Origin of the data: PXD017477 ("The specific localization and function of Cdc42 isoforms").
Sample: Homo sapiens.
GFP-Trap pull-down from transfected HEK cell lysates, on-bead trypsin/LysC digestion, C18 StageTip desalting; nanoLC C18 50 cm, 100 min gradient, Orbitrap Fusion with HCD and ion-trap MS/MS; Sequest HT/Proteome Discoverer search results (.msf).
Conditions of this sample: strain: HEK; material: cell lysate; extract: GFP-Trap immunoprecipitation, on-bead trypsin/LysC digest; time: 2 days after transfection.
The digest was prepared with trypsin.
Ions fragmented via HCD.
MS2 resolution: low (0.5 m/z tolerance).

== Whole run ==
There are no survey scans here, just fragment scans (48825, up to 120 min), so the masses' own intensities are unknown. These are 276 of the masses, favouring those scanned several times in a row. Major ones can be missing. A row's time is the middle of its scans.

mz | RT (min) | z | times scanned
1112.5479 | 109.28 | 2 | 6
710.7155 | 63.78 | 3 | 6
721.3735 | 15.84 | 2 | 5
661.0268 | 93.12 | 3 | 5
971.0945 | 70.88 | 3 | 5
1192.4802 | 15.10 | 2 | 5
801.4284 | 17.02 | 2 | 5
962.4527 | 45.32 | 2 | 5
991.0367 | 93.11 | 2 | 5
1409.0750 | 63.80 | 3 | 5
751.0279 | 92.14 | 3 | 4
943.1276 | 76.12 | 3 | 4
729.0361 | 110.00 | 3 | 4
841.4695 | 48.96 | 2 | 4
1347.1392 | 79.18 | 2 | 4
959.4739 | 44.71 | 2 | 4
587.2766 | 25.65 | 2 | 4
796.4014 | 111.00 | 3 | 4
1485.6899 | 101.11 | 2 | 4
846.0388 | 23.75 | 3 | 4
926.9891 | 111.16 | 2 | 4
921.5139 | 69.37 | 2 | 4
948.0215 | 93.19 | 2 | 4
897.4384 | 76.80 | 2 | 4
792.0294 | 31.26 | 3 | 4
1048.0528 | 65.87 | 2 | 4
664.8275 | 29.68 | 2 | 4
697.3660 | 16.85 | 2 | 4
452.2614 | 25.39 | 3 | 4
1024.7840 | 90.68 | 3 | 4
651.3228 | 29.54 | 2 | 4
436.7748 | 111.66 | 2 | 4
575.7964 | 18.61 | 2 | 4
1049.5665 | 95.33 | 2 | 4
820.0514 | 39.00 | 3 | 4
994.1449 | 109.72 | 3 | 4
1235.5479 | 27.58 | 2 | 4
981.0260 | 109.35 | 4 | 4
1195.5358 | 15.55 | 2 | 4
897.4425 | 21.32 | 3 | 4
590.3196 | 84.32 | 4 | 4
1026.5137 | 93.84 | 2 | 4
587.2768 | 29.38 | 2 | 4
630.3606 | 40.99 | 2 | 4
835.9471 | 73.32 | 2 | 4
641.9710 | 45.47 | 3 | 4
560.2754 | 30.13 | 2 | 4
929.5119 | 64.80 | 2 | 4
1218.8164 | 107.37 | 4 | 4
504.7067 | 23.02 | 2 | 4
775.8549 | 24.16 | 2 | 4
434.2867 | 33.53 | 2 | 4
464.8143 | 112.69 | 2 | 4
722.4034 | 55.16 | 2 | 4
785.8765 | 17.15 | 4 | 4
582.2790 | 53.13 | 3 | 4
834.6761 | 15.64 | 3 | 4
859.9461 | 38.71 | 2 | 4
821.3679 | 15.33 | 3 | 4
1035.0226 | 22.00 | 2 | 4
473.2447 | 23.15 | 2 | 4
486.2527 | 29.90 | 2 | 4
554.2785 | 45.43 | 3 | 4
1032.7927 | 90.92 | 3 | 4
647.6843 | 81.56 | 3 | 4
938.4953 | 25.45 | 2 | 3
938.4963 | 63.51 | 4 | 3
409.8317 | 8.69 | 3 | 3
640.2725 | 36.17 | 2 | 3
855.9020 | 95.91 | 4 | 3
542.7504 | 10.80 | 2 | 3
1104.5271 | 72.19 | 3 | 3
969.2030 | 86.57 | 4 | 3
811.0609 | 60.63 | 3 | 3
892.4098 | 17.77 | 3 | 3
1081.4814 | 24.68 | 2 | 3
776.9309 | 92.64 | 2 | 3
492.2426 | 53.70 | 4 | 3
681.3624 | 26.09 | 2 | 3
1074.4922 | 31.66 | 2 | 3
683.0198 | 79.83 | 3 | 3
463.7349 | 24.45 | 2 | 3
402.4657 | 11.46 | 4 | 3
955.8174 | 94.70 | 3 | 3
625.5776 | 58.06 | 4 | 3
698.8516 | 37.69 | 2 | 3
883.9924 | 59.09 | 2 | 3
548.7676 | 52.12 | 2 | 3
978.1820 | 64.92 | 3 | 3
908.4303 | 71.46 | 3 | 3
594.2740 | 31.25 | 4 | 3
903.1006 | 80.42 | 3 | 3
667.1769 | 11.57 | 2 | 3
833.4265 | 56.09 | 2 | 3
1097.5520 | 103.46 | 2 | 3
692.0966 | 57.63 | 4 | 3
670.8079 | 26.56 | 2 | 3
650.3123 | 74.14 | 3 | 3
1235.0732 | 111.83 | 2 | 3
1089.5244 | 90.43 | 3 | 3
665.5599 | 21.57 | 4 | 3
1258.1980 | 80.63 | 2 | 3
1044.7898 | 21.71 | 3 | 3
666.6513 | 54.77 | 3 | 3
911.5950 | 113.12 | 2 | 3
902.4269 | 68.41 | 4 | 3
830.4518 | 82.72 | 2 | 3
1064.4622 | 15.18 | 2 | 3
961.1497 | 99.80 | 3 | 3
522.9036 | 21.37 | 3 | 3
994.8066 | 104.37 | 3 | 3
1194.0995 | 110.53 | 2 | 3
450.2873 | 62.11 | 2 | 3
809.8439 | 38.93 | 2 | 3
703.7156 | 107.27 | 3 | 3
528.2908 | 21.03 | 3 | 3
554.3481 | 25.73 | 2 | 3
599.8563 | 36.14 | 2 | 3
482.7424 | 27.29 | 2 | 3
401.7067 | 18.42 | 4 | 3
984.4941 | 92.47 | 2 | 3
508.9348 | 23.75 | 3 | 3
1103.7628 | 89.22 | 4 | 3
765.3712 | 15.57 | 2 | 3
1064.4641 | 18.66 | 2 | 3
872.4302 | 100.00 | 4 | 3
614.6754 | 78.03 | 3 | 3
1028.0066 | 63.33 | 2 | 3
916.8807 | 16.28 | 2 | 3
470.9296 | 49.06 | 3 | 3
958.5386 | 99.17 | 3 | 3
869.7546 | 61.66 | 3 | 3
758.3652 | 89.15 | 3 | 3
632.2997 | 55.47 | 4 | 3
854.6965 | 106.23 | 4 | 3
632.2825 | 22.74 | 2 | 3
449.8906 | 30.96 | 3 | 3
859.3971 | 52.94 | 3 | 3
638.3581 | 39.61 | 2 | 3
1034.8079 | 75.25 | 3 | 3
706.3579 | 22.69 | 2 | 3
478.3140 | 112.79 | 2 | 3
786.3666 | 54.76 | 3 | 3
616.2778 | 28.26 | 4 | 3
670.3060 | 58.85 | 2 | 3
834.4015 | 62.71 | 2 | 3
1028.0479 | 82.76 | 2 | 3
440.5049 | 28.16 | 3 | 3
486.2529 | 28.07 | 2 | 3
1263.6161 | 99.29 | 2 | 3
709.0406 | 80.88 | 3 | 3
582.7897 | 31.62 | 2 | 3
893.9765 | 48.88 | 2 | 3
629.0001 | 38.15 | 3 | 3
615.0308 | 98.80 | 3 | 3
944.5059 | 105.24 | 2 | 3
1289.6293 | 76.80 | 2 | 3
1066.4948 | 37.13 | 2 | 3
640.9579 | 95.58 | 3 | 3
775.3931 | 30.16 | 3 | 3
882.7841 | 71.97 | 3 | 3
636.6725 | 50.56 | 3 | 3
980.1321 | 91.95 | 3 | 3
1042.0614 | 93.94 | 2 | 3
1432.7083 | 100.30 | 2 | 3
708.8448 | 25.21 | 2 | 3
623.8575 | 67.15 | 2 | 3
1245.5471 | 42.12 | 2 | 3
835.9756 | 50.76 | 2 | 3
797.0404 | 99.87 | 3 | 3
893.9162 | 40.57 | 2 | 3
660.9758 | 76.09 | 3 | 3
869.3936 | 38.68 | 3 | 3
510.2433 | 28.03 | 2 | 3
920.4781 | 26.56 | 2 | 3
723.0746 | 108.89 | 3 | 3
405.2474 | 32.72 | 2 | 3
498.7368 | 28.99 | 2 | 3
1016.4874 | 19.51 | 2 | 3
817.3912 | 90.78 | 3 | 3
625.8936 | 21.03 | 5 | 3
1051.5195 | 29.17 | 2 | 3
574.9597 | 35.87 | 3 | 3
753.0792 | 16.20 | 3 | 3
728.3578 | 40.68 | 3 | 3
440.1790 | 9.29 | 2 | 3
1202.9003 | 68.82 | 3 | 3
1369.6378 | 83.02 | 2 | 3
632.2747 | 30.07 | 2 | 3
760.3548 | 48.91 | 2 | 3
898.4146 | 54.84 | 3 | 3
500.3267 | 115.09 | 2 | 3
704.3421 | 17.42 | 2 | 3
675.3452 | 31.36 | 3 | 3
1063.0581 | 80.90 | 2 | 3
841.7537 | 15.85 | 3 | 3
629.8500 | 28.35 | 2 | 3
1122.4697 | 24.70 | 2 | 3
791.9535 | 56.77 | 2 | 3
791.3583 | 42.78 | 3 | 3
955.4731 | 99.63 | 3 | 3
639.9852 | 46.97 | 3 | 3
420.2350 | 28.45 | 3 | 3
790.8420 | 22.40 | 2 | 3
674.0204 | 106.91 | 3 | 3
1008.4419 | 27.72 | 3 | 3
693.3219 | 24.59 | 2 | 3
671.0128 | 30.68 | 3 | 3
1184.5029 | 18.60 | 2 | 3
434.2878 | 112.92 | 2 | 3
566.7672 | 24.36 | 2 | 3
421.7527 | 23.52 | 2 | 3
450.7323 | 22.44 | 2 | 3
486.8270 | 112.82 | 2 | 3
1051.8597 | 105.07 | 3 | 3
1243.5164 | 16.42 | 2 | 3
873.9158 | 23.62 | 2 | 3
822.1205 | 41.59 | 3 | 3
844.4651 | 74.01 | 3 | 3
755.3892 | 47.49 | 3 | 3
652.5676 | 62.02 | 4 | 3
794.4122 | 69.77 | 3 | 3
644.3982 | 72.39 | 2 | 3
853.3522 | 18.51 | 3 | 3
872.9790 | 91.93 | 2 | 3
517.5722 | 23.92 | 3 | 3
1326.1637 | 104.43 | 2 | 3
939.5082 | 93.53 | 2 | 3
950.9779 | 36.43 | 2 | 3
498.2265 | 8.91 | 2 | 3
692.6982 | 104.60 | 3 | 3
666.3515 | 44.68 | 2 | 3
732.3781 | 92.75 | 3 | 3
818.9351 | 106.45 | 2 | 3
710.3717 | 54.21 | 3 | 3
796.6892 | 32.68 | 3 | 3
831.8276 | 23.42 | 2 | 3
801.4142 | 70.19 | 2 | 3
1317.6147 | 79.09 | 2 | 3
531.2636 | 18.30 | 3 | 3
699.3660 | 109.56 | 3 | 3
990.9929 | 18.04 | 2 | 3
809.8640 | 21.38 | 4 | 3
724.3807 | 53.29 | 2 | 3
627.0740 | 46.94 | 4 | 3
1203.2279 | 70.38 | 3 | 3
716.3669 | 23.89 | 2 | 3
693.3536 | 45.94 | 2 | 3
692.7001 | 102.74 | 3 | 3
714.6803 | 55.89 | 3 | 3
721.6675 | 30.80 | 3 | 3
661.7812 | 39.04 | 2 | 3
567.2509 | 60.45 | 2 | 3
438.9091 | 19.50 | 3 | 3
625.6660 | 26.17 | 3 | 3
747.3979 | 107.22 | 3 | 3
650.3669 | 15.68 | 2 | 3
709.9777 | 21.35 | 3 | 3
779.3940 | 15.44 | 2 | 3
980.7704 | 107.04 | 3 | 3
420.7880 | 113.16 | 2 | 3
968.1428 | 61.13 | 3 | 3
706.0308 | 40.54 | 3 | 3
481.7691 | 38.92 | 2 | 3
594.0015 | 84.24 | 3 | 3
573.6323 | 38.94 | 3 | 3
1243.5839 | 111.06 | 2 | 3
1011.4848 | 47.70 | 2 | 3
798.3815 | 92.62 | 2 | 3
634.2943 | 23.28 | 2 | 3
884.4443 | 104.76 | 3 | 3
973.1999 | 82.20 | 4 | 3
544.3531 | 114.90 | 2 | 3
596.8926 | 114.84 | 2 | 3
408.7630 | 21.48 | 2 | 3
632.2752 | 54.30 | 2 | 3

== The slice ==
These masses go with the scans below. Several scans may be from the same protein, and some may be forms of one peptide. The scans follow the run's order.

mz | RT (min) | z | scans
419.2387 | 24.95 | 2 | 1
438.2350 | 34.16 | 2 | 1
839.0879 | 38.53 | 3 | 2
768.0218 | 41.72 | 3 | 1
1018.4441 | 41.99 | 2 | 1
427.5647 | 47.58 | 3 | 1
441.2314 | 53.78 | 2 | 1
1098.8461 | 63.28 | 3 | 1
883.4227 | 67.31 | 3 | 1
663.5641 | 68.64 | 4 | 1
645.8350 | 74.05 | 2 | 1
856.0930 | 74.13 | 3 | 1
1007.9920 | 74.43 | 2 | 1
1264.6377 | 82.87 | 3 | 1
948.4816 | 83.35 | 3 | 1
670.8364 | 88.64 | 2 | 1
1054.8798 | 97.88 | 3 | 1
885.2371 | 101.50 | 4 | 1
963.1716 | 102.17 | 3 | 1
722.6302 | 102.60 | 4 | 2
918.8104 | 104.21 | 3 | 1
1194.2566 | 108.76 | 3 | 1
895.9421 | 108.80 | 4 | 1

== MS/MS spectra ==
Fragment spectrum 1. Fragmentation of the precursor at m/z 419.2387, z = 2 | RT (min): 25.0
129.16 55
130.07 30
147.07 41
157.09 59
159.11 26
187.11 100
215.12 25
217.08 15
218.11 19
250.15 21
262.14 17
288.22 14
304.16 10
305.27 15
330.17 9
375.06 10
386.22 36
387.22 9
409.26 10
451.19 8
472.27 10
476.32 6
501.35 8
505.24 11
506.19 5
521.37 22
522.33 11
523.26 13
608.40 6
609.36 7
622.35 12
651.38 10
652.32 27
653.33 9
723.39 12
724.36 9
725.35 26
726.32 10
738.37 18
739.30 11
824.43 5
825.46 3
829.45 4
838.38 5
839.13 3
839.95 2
Leading candidate: not identified

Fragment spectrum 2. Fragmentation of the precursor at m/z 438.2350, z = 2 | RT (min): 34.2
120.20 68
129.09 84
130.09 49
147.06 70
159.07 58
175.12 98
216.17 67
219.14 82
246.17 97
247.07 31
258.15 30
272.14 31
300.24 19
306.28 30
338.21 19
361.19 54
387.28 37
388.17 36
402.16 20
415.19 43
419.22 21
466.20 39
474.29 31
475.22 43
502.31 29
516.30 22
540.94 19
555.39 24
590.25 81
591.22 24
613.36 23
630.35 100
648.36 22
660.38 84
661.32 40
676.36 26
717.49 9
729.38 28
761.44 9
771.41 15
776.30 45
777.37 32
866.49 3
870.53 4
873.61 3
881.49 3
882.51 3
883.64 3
Leading candidate: SQWLDVK (99%)
Identified fragments:
129.09 → y1-H2O
147.06 → y1
159.07 → immonium W
216.17 → b2
246.17 → y2
361.19 → y3
402.16 → b3
474.29 → y4
630.35 → b5
660.38 → y5
661.32 → y5 13C
729.38 → b6
771.41 → y6-NH3

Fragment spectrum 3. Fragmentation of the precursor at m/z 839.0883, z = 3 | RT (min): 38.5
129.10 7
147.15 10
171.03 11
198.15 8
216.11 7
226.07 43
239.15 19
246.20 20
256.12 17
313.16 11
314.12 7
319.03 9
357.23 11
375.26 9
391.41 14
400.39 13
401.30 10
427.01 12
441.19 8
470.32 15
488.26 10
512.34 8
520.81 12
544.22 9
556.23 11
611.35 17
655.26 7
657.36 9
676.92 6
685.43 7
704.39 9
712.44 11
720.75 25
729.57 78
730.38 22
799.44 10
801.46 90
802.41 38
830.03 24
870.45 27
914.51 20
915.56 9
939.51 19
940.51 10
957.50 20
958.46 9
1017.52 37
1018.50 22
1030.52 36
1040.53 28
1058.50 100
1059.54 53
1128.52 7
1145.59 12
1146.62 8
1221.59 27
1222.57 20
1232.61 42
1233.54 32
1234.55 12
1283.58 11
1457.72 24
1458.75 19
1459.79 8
Leading candidate: VRPSTGNSASTPQSQCLPSEIEVK (90%)
Identified fragments:
147.15 → y1
239.15 → b2-NH3
246.20 → y2
256.12 → b2
375.26 → y3
400.39 → b8²⁺
470.32 → y4-H2O
488.26 → y4
676.92 → b14-H2O²⁺
704.39 → y6
712.44 → b7
729.57 → y13²⁺
799.44 → b8
801.46 → y7
802.41 → y7 13C
870.45 → b9
914.51 → y8
915.56 → y8 13C
939.51 → b10-H2O
940.51 → b10-H2O 13C
957.50 → b10
958.46 → b10 13C
1017.52 → y9
1018.50 → y9 13C
1030.52 → a11
1040.53 → b11-H2O
1058.50 → b11
1059.54 → b11 13C
1128.52 → y10-NH3
1145.59 → y10
1146.62 → y10 13C
1232.61 → y11
1233.54 → y11 13C
1283.58 → b13
1457.72 → y13
1458.75 → y13 13C

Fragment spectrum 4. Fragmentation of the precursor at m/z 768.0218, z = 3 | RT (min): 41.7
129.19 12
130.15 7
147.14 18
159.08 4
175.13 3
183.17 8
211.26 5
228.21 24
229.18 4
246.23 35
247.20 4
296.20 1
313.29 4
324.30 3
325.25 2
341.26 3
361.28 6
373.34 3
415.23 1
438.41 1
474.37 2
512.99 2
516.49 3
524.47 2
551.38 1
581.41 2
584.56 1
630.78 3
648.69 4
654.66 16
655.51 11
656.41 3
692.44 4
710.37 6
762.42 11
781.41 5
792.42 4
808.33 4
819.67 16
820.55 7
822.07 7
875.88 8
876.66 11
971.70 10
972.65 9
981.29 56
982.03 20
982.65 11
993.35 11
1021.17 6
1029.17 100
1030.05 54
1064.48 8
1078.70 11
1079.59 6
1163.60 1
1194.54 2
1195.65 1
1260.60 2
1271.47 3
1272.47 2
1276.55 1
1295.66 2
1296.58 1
Compared with scan 2, this peptide measures about 1426.59 Da heavier. The peaks in common include that scan's y1, y2, y3 and y4.
Leading candidate: RYTCGEAPDYDRSQWLDVK (90%)
Identified fragments:
129.19 → a1
147.14 → y1
159.08 → immonium W
211.26 → b3²⁺
228.21 → y2-H2O
246.23 → y2
361.28 → y3
474.37 → y4
516.49 → y8²⁺
710.37 → b6
762.42 → parent-H2O³⁺
781.41 → b7
822.07 → b14²⁺
971.70 → b16²⁺
993.35 → b9
1029.17 → b17²⁺
1064.48 → y18-H2O²⁺
1078.70 → b18²⁺
1271.47 → b11
1272.47 → b11 13C

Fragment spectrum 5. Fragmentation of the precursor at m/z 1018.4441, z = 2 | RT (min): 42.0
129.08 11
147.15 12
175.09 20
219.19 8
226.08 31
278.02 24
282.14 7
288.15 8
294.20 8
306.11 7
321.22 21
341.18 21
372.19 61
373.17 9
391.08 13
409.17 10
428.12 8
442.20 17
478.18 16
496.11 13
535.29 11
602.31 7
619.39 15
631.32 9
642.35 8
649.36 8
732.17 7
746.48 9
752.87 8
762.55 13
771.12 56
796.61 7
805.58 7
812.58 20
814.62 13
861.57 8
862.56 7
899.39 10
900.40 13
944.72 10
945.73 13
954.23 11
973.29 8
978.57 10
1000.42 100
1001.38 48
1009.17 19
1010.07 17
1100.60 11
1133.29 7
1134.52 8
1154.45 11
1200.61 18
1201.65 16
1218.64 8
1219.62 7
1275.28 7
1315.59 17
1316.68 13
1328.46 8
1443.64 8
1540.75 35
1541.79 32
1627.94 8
Leading candidate: SCSMSPQDTVTSYNYPQK (90%)
Identified fragments:
129.08 → y1-H2O
147.15 → y1
278.02 → b3
372.19 → y3
373.17 → y3 13C
391.08 → b4-H2O
409.17 → b4
478.18 → b5-H2O
496.11 → b5
535.29 → y4
631.32 → y5-H2O
649.36 → y5
771.12 → y13²⁺
805.58 → y14-H2O²⁺
814.62 → y14²⁺
899.39 → y7
1000.42 → y8
1001.38 → y8 13C
1009.17 → parent-H2O²⁺
1200.61 → y10
1201.65 → y10 13C
1315.59 → y11
1316.68 → y11 13C
1443.64 → y12
1540.75 → y13
1541.79 → y13 13C

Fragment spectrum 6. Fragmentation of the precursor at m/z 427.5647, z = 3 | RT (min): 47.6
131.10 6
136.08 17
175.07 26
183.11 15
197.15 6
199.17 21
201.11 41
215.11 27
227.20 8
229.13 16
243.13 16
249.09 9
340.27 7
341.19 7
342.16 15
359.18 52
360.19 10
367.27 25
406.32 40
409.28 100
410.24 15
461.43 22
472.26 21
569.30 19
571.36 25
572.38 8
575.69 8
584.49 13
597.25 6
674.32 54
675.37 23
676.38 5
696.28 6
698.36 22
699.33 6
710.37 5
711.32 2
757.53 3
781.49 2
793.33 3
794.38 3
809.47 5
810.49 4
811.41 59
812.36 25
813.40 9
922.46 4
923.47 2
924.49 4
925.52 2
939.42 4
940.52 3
Leading candidate: LDLQHCVLPSR (90%)
Identified fragments:
175.07 → y1
201.11 → a2
229.13 → b2
341.19 → y3-H2O
342.16 → b3
359.18 → y3
360.19 → y3 13C
406.32 → y7²⁺
461.43 → y8-H2O²⁺ or b8²⁺
472.26 → y4
571.36 → y5
572.38 → y5 13C
584.49 → y10²⁺
674.32 → y6
675.37 → y6 13C
710.37 → b6
711.32 → b6 13C
794.38 → y7-NH3
809.47 → b7
811.41 → y7
812.36 → y7 13C
922.46 → b8
923.47 → b8 13C
939.42 → y8
940.52 → y8 13C

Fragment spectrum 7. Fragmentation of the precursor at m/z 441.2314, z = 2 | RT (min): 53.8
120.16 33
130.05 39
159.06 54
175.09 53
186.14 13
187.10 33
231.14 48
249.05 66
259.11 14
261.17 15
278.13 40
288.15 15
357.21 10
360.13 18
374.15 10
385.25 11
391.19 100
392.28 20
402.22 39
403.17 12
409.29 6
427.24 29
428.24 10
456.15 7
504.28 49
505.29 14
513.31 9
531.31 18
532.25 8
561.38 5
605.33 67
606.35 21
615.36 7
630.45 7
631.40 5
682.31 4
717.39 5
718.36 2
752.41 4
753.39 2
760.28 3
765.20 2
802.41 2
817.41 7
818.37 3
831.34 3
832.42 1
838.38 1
Leading candidate: EFTLLCR (90%)
Identified fragments:
120.16 → immonium F
175.09 → y1
249.05 → a2
259.11 → b2-H2O
261.17 → y2-NH3
278.13 → y2
360.13 → b3-H2O
374.15 → y3-NH3
391.19 → y3
392.28 → y3 13C
504.28 → y4
505.29 → y4 13C
605.33 → y5
606.35 → y5 13C
752.41 → y6

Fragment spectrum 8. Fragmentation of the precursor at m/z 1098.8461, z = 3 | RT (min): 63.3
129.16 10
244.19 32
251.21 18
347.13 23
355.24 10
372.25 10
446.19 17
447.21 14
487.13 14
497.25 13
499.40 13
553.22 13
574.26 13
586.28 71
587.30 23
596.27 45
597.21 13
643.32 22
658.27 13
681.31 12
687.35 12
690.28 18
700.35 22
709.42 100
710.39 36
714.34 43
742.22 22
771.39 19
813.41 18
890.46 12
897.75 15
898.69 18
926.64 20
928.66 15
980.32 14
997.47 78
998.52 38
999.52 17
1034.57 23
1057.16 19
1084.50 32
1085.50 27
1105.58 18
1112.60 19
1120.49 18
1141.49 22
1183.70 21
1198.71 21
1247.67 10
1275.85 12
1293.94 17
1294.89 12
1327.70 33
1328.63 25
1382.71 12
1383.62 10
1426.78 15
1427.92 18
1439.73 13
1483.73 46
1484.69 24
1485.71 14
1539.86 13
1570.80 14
Leading candidate: HLDMVLPEVASSCGPSTSPSNTSPEAGPSSQPK (90%)
Identified fragments:
129.16 → y1-H2O
244.19 → y2
251.21 → b2
355.24 → b6²⁺ or y3-NH3
372.25 → y3
497.25 → b4
499.40 → y10²⁺
553.22 → b10²⁺
596.27 → b5
597.21 → b5 13C
643.32 → y6
700.35 → y7
709.42 → b6
710.39 → b6 13C
771.39 → y8
928.66 → y19²⁺
997.47 → y10
1034.57 → b9
1084.50 → y11
1085.50 → y11 13C
1105.58 → b10
1293.94 → y27²⁺
1382.71 → b13
1383.62 → b13 13C
1439.73 → b14
1483.73 → y15
1484.69 → y15 13C
1570.80 → y16

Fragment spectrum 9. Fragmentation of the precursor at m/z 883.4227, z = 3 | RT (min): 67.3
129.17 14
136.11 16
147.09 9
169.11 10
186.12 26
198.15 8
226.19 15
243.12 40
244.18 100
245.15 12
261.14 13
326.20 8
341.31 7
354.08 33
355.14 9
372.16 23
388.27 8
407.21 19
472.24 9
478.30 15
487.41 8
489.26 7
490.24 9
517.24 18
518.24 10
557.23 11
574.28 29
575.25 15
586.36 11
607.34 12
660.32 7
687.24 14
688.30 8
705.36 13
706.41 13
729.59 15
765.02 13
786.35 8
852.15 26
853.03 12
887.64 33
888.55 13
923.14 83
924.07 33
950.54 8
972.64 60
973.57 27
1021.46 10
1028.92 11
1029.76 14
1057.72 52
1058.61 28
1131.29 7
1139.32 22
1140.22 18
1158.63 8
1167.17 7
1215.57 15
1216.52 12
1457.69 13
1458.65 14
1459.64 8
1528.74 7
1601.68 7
Leading candidate: EGGQYGLVAACAAGGQGHAMIVEAYPK (90%)
Identified fragments:
129.17 → y1-H2O
136.11 → immonium Y
147.09 → y1
169.11 → b2-H2O
226.19 → y2-H2O or b3-H2O
244.18 → y2
354.08 → b4-H2O or y6²⁺
372.16 → b4
407.21 → y3
478.30 → y4
517.24 → b5-H2O
574.28 → b6-H2O
607.34 → y5
687.24 → b7-H2O
705.36 → b7
706.41 → y6
729.59 → y14²⁺
765.02 → y15²⁺
786.35 → b8-H2O
852.15 → y17²⁺
887.64 → y18²⁺
923.14 → y19²⁺
950.54 → y8
972.64 → y20²⁺
1028.92 → y21²⁺
1057.72 → y22²⁺
1139.32 → y23²⁺
1158.63 → y10
1215.57 → y11
1216.52 → y11 13C
1457.69 → y14
1458.65 → y14 13C
1528.74 → y15

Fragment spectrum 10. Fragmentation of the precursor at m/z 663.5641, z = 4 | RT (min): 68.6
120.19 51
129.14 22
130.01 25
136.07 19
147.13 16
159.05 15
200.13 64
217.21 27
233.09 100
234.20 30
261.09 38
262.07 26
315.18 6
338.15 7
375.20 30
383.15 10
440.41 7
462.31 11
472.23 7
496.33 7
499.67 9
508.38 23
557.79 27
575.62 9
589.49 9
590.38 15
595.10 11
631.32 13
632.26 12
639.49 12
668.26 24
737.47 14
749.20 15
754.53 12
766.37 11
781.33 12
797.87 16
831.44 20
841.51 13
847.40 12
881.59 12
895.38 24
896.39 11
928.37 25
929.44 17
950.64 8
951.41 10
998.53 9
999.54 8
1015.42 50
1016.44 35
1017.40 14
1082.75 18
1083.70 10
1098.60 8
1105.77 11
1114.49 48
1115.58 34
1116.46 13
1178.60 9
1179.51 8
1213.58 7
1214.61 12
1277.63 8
Leading candidate: LFNISDQHAEPWVVSGCHSFYSK (90%)
Identified fragments:
120.19 → immonium F
129.14 → y1-H2O
136.07 → immonium Y
147.13 → y1
159.05 → immonium W
233.09 → a2
261.09 → b2
375.20 → b3
508.38 → y9²⁺
557.79 → y10²⁺
631.32 → y5
749.20 → y13²⁺
797.87 → y21³⁺
928.37 → y8
929.44 → y8 13C
998.53 → a9
1015.42 → y9
1016.44 → y9 13C
1082.75 → y19²⁺
1114.49 → y10
1115.58 → y10 13C
1213.58 → y11

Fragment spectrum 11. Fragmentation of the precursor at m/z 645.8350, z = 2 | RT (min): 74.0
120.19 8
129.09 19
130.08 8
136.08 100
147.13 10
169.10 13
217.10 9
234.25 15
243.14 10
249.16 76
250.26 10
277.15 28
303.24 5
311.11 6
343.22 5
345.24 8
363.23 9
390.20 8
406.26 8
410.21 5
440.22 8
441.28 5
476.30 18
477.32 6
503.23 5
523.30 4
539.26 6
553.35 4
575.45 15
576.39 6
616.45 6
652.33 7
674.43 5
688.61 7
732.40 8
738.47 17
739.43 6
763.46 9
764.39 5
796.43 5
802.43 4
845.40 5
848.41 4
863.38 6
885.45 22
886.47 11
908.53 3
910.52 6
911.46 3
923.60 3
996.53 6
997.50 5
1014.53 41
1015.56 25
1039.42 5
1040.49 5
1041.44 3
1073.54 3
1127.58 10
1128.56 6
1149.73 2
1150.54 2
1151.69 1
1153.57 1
Leading candidate: YLEFYVLESK (99%)
Identified fragments:
120.19 → immonium F
129.09 → y1-H2O
147.13 → y1
217.10 → y2-NH3
234.25 → y2
249.16 → a2
277.15 → b2
345.24 → y3-H2O
363.23 → y3
406.26 → b3
476.30 → y4
477.32 → y4 13C
553.35 → b4
575.45 → y5
576.39 → y5 13C
738.47 → y6
739.43 → y6 13C
885.45 → y7
886.47 → y7 13C
910.52 → b7-H2O
911.46 → b7-H2O 13C
996.53 → y8-H2O
1014.53 → y8
1015.56 → y8 13C
1127.58 → y9
1128.56 → y9 13C

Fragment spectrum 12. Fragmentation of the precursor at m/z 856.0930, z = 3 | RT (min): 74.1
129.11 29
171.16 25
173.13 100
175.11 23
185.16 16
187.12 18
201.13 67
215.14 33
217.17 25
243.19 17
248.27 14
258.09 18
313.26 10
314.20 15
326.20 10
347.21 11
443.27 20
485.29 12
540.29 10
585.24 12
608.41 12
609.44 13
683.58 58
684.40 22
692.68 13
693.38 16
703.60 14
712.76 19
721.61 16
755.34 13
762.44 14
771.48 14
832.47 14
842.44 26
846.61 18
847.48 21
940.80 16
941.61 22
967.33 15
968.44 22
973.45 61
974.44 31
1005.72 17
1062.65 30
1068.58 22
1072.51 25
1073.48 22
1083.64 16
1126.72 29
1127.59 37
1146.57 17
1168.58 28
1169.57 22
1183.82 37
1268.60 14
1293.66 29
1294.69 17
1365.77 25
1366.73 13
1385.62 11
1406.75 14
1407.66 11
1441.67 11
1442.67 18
Leading candidate: TVLENEDDMLLFDEQEKGIVTK (90%)
Identified fragments:
129.11 → y1-H2O
173.13 → a2
201.13 → b2
248.27 → y2
314.20 → b3
347.21 → y3
443.27 → b4
540.29 → b5-NH3
1005.72 → y17²⁺
1062.65 → y18²⁺
1146.57 → y10
1183.82 → y20²⁺
1293.66 → y11
1294.69 → y11 13C
1406.75 → y12
1407.66 → y12 13C

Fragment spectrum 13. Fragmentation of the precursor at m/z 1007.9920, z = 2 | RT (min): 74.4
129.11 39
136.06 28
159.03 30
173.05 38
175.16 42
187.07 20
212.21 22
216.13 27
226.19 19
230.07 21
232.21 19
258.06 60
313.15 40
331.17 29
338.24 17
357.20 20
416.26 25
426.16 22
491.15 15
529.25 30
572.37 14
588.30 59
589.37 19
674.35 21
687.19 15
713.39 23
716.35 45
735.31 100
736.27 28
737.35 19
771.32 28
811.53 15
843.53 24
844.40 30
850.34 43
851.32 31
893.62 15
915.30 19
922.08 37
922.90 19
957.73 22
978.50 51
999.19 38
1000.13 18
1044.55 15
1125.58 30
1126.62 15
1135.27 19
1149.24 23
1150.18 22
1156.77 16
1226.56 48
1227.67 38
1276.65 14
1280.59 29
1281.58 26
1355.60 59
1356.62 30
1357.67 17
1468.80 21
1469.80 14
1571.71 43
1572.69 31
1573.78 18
Leading candidate: TAGTICLETFKDFPQMGR (90%)
Identified fragments:
173.05 → b2
175.16 → y1
212.21 → b3-H2O
230.07 → b3
232.21 → y2
313.15 → b4-H2O
331.17 → b4
416.26 → a5
426.16 → b5-H2O
491.15 → y4
529.25 → b6-H2O
588.30 → y5
589.37 → y5 13C
735.31 → y6
736.27 → y6 13C
771.32 → b8-H2O
850.34 → y7
851.32 → y7 13C
893.62 → y15²⁺
922.08 → y16²⁺
957.73 → y17²⁺
978.50 → y8
999.19 → parent-H2O²⁺
1125.58 → y9
1126.62 → y9 13C
1226.56 → y10
1227.67 → y10 13C
1280.59 → b12
1281.58 → b12 13C
1355.60 → y11
1356.62 → y11 13C
1468.80 → y12
1469.80 → y12 13C
1571.71 → y13
1572.69 → y13 13C

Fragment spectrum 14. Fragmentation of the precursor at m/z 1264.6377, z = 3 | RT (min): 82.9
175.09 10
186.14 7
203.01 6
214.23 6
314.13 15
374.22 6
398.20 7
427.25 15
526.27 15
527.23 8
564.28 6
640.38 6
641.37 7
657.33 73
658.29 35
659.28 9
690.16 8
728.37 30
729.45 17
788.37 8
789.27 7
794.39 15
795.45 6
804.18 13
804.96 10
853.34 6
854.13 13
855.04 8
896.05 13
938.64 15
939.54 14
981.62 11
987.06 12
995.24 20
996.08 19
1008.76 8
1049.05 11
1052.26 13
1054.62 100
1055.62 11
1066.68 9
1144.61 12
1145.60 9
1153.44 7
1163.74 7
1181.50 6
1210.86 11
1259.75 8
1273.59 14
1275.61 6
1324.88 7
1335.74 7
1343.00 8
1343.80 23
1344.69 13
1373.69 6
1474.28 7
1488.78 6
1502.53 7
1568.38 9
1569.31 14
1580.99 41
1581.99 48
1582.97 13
Leading candidate: GQQLVMMPNKHN(deam)VEVLGILSDDVETDTVAPGENLK (30%) / GQQLVMMPNKHNVEVLGILSDDVETDTVAPGENLK selected as M+1 (25%) / GQQLVMMPN(deam)KHNVEVLGILSDDVETDTVAPGENLK (15%) / something else (30%)
Identified fragments (best match):
186.14 → b2
214.23 → b4²⁺
314.13 → b3
374.22 → y3
427.25 → b4
526.27 → b5
564.28 → b10²⁺
657.33 → y6 or b6
728.37 → y7
729.45 → y7 13C
788.37 → b7
854.13 → b15²⁺
1052.26 → b19²⁺
1144.61 → y11
1145.60 → y11 13C
1210.86 → b22²⁺
1273.59 → y12
1474.28 → b27-H2O²⁺
1568.38 → y29²⁺ or b29²⁺

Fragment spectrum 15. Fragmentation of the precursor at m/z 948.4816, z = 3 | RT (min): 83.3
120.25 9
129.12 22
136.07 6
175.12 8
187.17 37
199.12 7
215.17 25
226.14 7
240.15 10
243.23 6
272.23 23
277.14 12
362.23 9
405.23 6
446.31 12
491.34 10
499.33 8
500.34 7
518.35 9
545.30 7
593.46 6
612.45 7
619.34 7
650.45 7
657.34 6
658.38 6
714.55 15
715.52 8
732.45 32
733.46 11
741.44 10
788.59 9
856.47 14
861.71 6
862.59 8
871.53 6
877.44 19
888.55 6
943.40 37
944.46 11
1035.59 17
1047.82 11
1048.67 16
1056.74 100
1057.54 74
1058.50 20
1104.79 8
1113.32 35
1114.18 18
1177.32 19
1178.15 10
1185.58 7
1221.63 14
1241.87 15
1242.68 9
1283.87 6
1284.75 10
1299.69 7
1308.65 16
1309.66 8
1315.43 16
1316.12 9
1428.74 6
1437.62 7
Leading candidate: TLFEKLPEYFFENKNSDEINIPR (99%)
Identified fragments:
120.25 → immonium F
136.07 → immonium Y
175.12 → y1
187.17 → a2
215.17 → b2
272.23 → y2
362.23 → b3
491.34 → b4
499.33 → y4
593.46 → y10²⁺
612.45 → y5
619.34 → b5
650.45 → y11²⁺
732.45 → b6
733.46 → b6 13C
741.44 → y6
788.59 → y13²⁺
856.47 → y7
877.44 → y21³⁺
943.40 → y8 or y15²⁺
1056.74 → y17²⁺
1057.54 → y9
1058.50 → y9 13C
1113.32 → y18²⁺
1177.32 → y19²⁺
1185.58 → y10
1241.87 → y20²⁺
1299.69 → y11
1315.43 → y21²⁺
1428.74 → y12

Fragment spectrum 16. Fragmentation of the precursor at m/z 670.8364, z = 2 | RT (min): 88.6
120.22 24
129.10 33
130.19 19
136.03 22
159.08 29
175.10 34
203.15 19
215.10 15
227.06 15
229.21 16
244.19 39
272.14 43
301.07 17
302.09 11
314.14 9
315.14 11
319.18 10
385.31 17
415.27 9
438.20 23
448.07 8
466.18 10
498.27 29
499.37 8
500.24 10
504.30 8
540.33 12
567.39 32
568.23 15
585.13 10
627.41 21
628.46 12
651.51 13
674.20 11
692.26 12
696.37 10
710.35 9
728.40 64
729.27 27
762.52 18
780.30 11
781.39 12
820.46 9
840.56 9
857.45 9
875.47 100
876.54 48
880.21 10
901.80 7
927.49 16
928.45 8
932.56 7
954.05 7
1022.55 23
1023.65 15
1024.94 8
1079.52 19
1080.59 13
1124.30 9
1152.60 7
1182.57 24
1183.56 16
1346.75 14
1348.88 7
Leading candidate: ASCGFFTELLPR (90%)
Identified fragments:
159.08 → b2
175.10 → y1
244.19 → b3-H2O
272.14 → y2
301.07 → b4-H2O
319.18 → b4
385.31 → y3
438.20 → a5 or y7²⁺
448.07 → b5-H2O
466.18 → b5
498.27 → y4
499.37 → y4 13C
540.33 → y9²⁺
627.41 → y5
710.35 → y6-H2O
728.40 → y6
729.27 → y6 13C
857.45 → y7-H2O
875.47 → y7
876.54 → y7 13C
1022.55 → y8
1023.65 → y8 13C
1079.52 → y9
1080.59 → y9 13C
1182.57 → y10
1183.56 → y10 13C

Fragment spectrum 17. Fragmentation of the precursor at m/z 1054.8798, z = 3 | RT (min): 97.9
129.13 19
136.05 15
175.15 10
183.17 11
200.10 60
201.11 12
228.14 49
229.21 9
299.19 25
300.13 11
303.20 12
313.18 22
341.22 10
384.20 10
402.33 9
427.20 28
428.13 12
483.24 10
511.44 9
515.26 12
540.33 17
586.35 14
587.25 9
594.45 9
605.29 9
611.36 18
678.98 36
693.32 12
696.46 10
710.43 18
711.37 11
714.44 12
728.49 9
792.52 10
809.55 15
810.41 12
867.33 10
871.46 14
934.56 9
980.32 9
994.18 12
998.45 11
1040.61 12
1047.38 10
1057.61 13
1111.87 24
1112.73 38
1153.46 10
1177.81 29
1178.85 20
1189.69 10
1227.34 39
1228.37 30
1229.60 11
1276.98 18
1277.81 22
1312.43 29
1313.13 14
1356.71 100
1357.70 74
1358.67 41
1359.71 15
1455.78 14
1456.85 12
Leading candidate: NIAQIAVVMGSCTAGGAYVPAMADENIIVRK (90%)
Identified fragments:
129.13 → y1-H2O
136.05 → immonium Y
200.10 → a2
228.14 → b2
299.19 → b3
303.20 → y2
402.33 → y3
427.20 → b4
515.26 → y4
540.33 → b5
611.36 → b6
678.98 → y12²⁺
710.43 → b7
711.37 → b7 13C
728.49 → b16-H2O²⁺ or y13²⁺
792.52 → b8-NH3
809.55 → b8
871.46 → y7
1057.61 → y9
1177.81 → y23²⁺
1227.34 → y24²⁺
1276.98 → y25²⁺
1312.43 → y26²⁺
1356.71 → y12
1357.70 → y12 13C
1455.78 → y13
1456.85 → y13 13C

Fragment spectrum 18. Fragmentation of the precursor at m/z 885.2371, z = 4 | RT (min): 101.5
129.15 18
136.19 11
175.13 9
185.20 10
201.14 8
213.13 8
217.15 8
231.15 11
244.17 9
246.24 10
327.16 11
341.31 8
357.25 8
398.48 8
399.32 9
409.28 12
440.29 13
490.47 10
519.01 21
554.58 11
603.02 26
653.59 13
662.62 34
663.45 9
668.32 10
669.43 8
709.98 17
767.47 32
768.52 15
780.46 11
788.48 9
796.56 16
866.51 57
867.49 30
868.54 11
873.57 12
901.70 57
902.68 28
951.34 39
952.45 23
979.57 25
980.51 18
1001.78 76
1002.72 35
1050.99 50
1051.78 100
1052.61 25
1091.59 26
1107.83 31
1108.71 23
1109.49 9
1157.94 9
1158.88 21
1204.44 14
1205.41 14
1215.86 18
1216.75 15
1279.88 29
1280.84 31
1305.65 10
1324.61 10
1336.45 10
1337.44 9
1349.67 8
Leading candidate: DLRAPDVVIGADTIVTVGGLILEKPVDKQDAYR selected as M+1 (50%) / DLRAPDVVIGADTIVTVGGLILEKPVDKQ(deam)DAYR (15%) / something else (35%)
Identified fragments (best match):
136.19 → immonium Y
175.13 → y1
201.14 → a2
357.25 → a3
409.28 → y3
490.47 → b9²⁺
519.01 → b10²⁺
554.58 → b11²⁺
662.62 → b13²⁺
668.32 → b6
767.47 → b7
780.46 → y6
866.51 → b8
867.49 → b8 13C
901.70 → y16²⁺
951.34 → y17²⁺
979.57 → b9
980.51 → b9 13C
1001.78 → y18²⁺
1050.99 → y19²⁺
1091.59 → y9
1107.83 → y20²⁺
1215.86 → y22²⁺
1279.88 → y24²⁺
1305.65 → b13-H2O
1336.45 → y25²⁺

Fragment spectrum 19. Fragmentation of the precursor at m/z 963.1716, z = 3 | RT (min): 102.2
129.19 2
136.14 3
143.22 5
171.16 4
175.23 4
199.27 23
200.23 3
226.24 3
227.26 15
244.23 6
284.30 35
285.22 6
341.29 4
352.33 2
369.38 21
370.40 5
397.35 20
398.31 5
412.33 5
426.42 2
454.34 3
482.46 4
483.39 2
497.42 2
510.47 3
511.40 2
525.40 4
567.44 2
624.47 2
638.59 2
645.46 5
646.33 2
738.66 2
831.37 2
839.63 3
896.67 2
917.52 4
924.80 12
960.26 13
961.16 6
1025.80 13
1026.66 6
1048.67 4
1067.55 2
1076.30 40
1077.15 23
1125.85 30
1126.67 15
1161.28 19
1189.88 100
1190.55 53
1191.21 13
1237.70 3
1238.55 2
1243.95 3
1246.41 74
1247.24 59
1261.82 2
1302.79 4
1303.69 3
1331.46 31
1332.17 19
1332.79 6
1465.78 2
Leading candidate: LIGIIGAVTMAGIMAADRSESPSLTQER (99%)
Identified fragments:
175.23 → y1
199.27 → a2
227.26 → b2
284.30 → b3
369.38 → a4 or b8²⁺
397.35 → b4
398.31 → b4 13C
482.46 → a5
510.47 → b5
567.44 → b6
638.59 → b7
645.46 → y11²⁺
839.63 → y15²⁺
917.52 → y8
924.80 → y17²⁺
960.26 → y18²⁺
1025.80 → y19²⁺
1076.30 → y20²⁺
1125.85 → y21²⁺
1161.28 → y22²⁺
1189.88 → y23²⁺
1246.41 → y24²⁺
1302.79 → y25²⁺
1331.46 → y26²⁺

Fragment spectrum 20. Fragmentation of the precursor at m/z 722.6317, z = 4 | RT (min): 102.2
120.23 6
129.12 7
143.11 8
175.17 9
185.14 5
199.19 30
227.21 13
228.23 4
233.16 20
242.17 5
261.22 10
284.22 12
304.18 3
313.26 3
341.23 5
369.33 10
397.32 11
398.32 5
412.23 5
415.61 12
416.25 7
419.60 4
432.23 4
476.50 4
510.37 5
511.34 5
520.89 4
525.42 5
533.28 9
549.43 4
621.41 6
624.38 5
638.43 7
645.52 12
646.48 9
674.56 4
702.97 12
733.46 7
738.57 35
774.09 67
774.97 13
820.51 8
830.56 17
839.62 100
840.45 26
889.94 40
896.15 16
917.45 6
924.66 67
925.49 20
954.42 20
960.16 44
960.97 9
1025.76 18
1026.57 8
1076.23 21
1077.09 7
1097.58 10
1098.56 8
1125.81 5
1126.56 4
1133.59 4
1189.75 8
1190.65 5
The same neutral mass as scan 19, at another charge and at about the same time. Recurring here: scan 19's y11²⁺, y15²⁺, y17²⁺, y18²⁺, y19²⁺, y20²⁺, y21²⁺ and y23²⁺.
Leading candidate: LIGIIGAVTMAGIMAADRSESPSLTQER (99%)
Identified fragments:
175.17 → y1
199.19 → a2
227.21 → b2
284.22 → b3
304.18 → y2
369.33 → a4 or b8²⁺
397.32 → b4
432.23 → y3
510.37 → b5
533.28 → y4
638.43 → b7
645.52 → y11²⁺
702.97 → y12²⁺
733.46 → y6
738.57 → y13²⁺
774.09 → y14²⁺
820.51 → b9-H2O
830.56 → y7
839.62 → y15²⁺
896.15 → y16²⁺
917.45 → y8
924.66 → y17²⁺
960.16 → y18²⁺
1025.76 → y19²⁺
1076.23 → y20²⁺
1097.58 → b12
1098.56 → b12 13C
1125.81 → y21²⁺
1133.59 → y10
1189.75 → y23²⁺

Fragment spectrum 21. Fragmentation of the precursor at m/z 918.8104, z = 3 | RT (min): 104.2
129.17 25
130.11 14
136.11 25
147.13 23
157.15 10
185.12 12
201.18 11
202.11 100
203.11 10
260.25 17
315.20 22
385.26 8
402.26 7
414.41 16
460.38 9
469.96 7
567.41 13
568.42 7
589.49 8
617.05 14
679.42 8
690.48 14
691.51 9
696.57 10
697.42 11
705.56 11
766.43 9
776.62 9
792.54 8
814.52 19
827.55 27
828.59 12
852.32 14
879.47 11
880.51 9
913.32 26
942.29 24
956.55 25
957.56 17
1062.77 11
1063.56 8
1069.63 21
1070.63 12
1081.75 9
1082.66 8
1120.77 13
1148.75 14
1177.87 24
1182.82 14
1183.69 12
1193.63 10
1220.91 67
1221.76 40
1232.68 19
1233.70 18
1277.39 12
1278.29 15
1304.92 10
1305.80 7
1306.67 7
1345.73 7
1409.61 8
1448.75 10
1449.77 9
Leading candidate: SNISNDQLHALLCIYLEHTESILK (90%)
Identified fragments:
129.17 → y1-H2O
136.11 → immonium Y
147.13 → y1
185.12 → b2-NH3
202.11 → b2
260.25 → y2
315.20 → b3
385.26 → b4-NH3
402.26 → b4
414.41 → y7²⁺
460.38 → y4
469.96 → y8-H2O²⁺
589.49 → y5
617.05 → y10²⁺
690.48 → y6
696.57 → b13-H2O²⁺
705.56 → b13²⁺
827.55 → y7
828.59 → y7 13C
942.29 → y16²⁺
956.55 → y8
957.56 → y8 13C
1062.77 → y18²⁺
1069.63 → y9
1070.63 → y9 13C
1182.82 → b21-H2O²⁺
1193.63 → b11
1220.91 → y21²⁺
1232.68 → y10
1233.70 → y10 13C
1277.39 → y22²⁺
1304.92 → b23²⁺
1306.67 → b12
1345.73 → y11
1409.61 → b13
1448.75 → y12
1449.77 → y12 13C

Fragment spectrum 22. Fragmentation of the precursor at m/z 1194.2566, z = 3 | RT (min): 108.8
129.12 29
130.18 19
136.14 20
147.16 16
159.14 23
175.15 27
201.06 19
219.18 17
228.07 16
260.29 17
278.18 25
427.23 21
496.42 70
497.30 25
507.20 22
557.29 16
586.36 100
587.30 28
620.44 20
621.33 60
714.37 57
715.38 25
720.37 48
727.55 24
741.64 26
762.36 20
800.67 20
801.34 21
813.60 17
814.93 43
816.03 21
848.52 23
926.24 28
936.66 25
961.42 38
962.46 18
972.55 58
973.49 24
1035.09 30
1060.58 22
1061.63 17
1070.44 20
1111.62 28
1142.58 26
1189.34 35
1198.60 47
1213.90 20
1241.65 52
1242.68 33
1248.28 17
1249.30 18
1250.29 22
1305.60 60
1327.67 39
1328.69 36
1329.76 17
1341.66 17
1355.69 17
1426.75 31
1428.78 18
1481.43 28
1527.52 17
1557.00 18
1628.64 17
Leading candidate: SKDFRDYLMSTHFWGPVANWGLPIAAINDMK (90%)
Identified fragments:
129.12 → y1-H2O
136.14 → immonium Y
147.16 → y1
159.14 → immonium W
278.18 → y2
507.20 → y4
620.44 → y5
741.64 → b12²⁺
762.36 → y7
814.93 → b13²⁺
936.66 → b15²⁺
972.55 → y9
973.49 → y9 13C
1070.44 → b18²⁺
1142.58 → y11
1305.60 → b22²⁺
1327.67 → b11-NH3
1481.43 → b26²⁺
1628.64 → b13

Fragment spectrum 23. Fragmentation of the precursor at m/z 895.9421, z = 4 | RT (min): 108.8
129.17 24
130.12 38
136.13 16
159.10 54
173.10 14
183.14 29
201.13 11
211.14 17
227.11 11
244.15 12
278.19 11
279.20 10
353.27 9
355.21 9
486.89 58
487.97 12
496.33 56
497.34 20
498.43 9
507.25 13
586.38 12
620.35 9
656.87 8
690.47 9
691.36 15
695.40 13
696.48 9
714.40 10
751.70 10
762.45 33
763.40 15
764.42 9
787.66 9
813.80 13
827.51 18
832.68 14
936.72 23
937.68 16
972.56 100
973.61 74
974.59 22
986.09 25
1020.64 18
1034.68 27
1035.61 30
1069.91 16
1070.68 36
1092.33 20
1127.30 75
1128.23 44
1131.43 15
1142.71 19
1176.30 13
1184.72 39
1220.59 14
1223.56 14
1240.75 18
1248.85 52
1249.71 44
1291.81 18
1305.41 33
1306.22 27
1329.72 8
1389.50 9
Same neutral mass as scan 22, at another charge and at about the same time. Shared peaks include that scan's b15²⁺, b22²⁺, y2, y4, y5, y7, y9 and y11.
Leading candidate: SKDFRDYLMSTHFWGPVANWGLPIAAINDMK (90%)
Identified fragments:
129.17 → y1-H2O
130.12 → y1-NH3
136.13 → immonium Y
159.10 → immonium W
278.19 → y2
486.89 → y9²⁺
507.25 → y4
620.35 → y5
691.36 → y6
762.45 → y7
763.40 → y7 13C
936.72 → b15²⁺
972.56 → y9
973.61 → y9 13C
1034.68 → b17²⁺
1035.61 → y27³⁺
1069.91 → b18²⁺
1127.30 → b19²⁺
1142.71 → y11
1248.85 → b21²⁺
1305.41 → b22²⁺

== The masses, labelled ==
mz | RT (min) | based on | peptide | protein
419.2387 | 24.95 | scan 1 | unlabelled | -
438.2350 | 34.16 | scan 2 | SQWLDVK | GSTM3
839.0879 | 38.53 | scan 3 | VRPSTGNSASTPQSQCLPSEIEVK | ANAPC7
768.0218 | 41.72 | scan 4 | RYTCGEAPDYDRSQWLDVK | GSTM3
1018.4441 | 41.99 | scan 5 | SCSMSPQDTVTSYNYPQK | ALG13
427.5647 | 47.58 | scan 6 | LDLQHCVLPSR | FANCD2
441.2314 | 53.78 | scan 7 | EFTLLCR | IPO13
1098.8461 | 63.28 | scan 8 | HLDMVLPEVASSCGPSTSPSNTSPEAGPSSQPK | IP6K1
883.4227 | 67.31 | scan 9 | EGGQYGLVAACAAGGQGHAMIVEAYPK | HADHB
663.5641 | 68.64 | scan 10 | LFNISDQHAEPWVVSGCHSFYSK | ANAPC7
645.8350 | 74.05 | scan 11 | YLEFYVLESK | SNX14
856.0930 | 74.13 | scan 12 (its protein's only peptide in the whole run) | TVLENEDDMLLFDEQEKGIVTK | FAN1 (rests on one peptide)
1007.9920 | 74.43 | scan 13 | TAGTICLETFKDFPQMGR | GSPT1 (or a close relative)
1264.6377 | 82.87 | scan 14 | GQQLVMMPNKHN(deam)VEVLGILSDDVETDTVAPGENLK (only a guess) | GSPT1, if the peptide is right
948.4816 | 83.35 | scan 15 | TLFEKLPEYFFENKNSDEINIPR | FANCD2
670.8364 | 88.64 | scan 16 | ASCGFFTELLPR | IPO13
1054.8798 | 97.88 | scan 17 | NIAQIAVVMGSCTAGGAYVPAMADENIIVRK | MCCC2
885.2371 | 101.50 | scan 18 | DLRAPDVVIGADTIVTVGGLILEKPVDKQDAYR selected as M+1 (only a guess) | ASMTL, if the peptide is right
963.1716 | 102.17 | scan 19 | LIGIIGAVTMAGIMAADRSESPSLTQER | FANCD2
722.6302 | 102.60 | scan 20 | LIGIIGAVTMAGIMAADRSESPSLTQER | FANCD2
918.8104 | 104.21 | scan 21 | SNISNDQLHALLCIYLEHTESILK | FANCD2
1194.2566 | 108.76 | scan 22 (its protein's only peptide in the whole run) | SKDFRDYLMSTHFWGPVANWGLPIAAINDMK | MPC1 (rests on one peptide)
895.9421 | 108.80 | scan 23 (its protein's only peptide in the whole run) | SKDFRDYLMSTHFWGPVANWGLPIAAINDMK | MPC1 (rests on one peptide)

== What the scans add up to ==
- Scans 2 and 4: 2 peptides of Glutathione S-transferase Mu 3 (GSTM3, P21266). These scans cover residues 36-54 of its 225 residues.
- Scans 3 and 10: 2 peptides of Anaphase-promoting complex subunit 7 (ANAPC7, Q9UJX3). These scans cover residues 82-105 and 297-319 of its 565 residues.
- Scans 6, 15, 19, 20 and 21: 4 peptides of Fanconi anemia group D2 protein (FANCD2, Q9BXW9). These scans cover residues 152-174, 305-315, 572-599 and 1175-1198 of its 1451 residues.
- Scans 7 and 16: 2 peptides of Importin-13 (IPO13, O94829). These scans cover residues 836-847 and 946-952 of its 963 residues.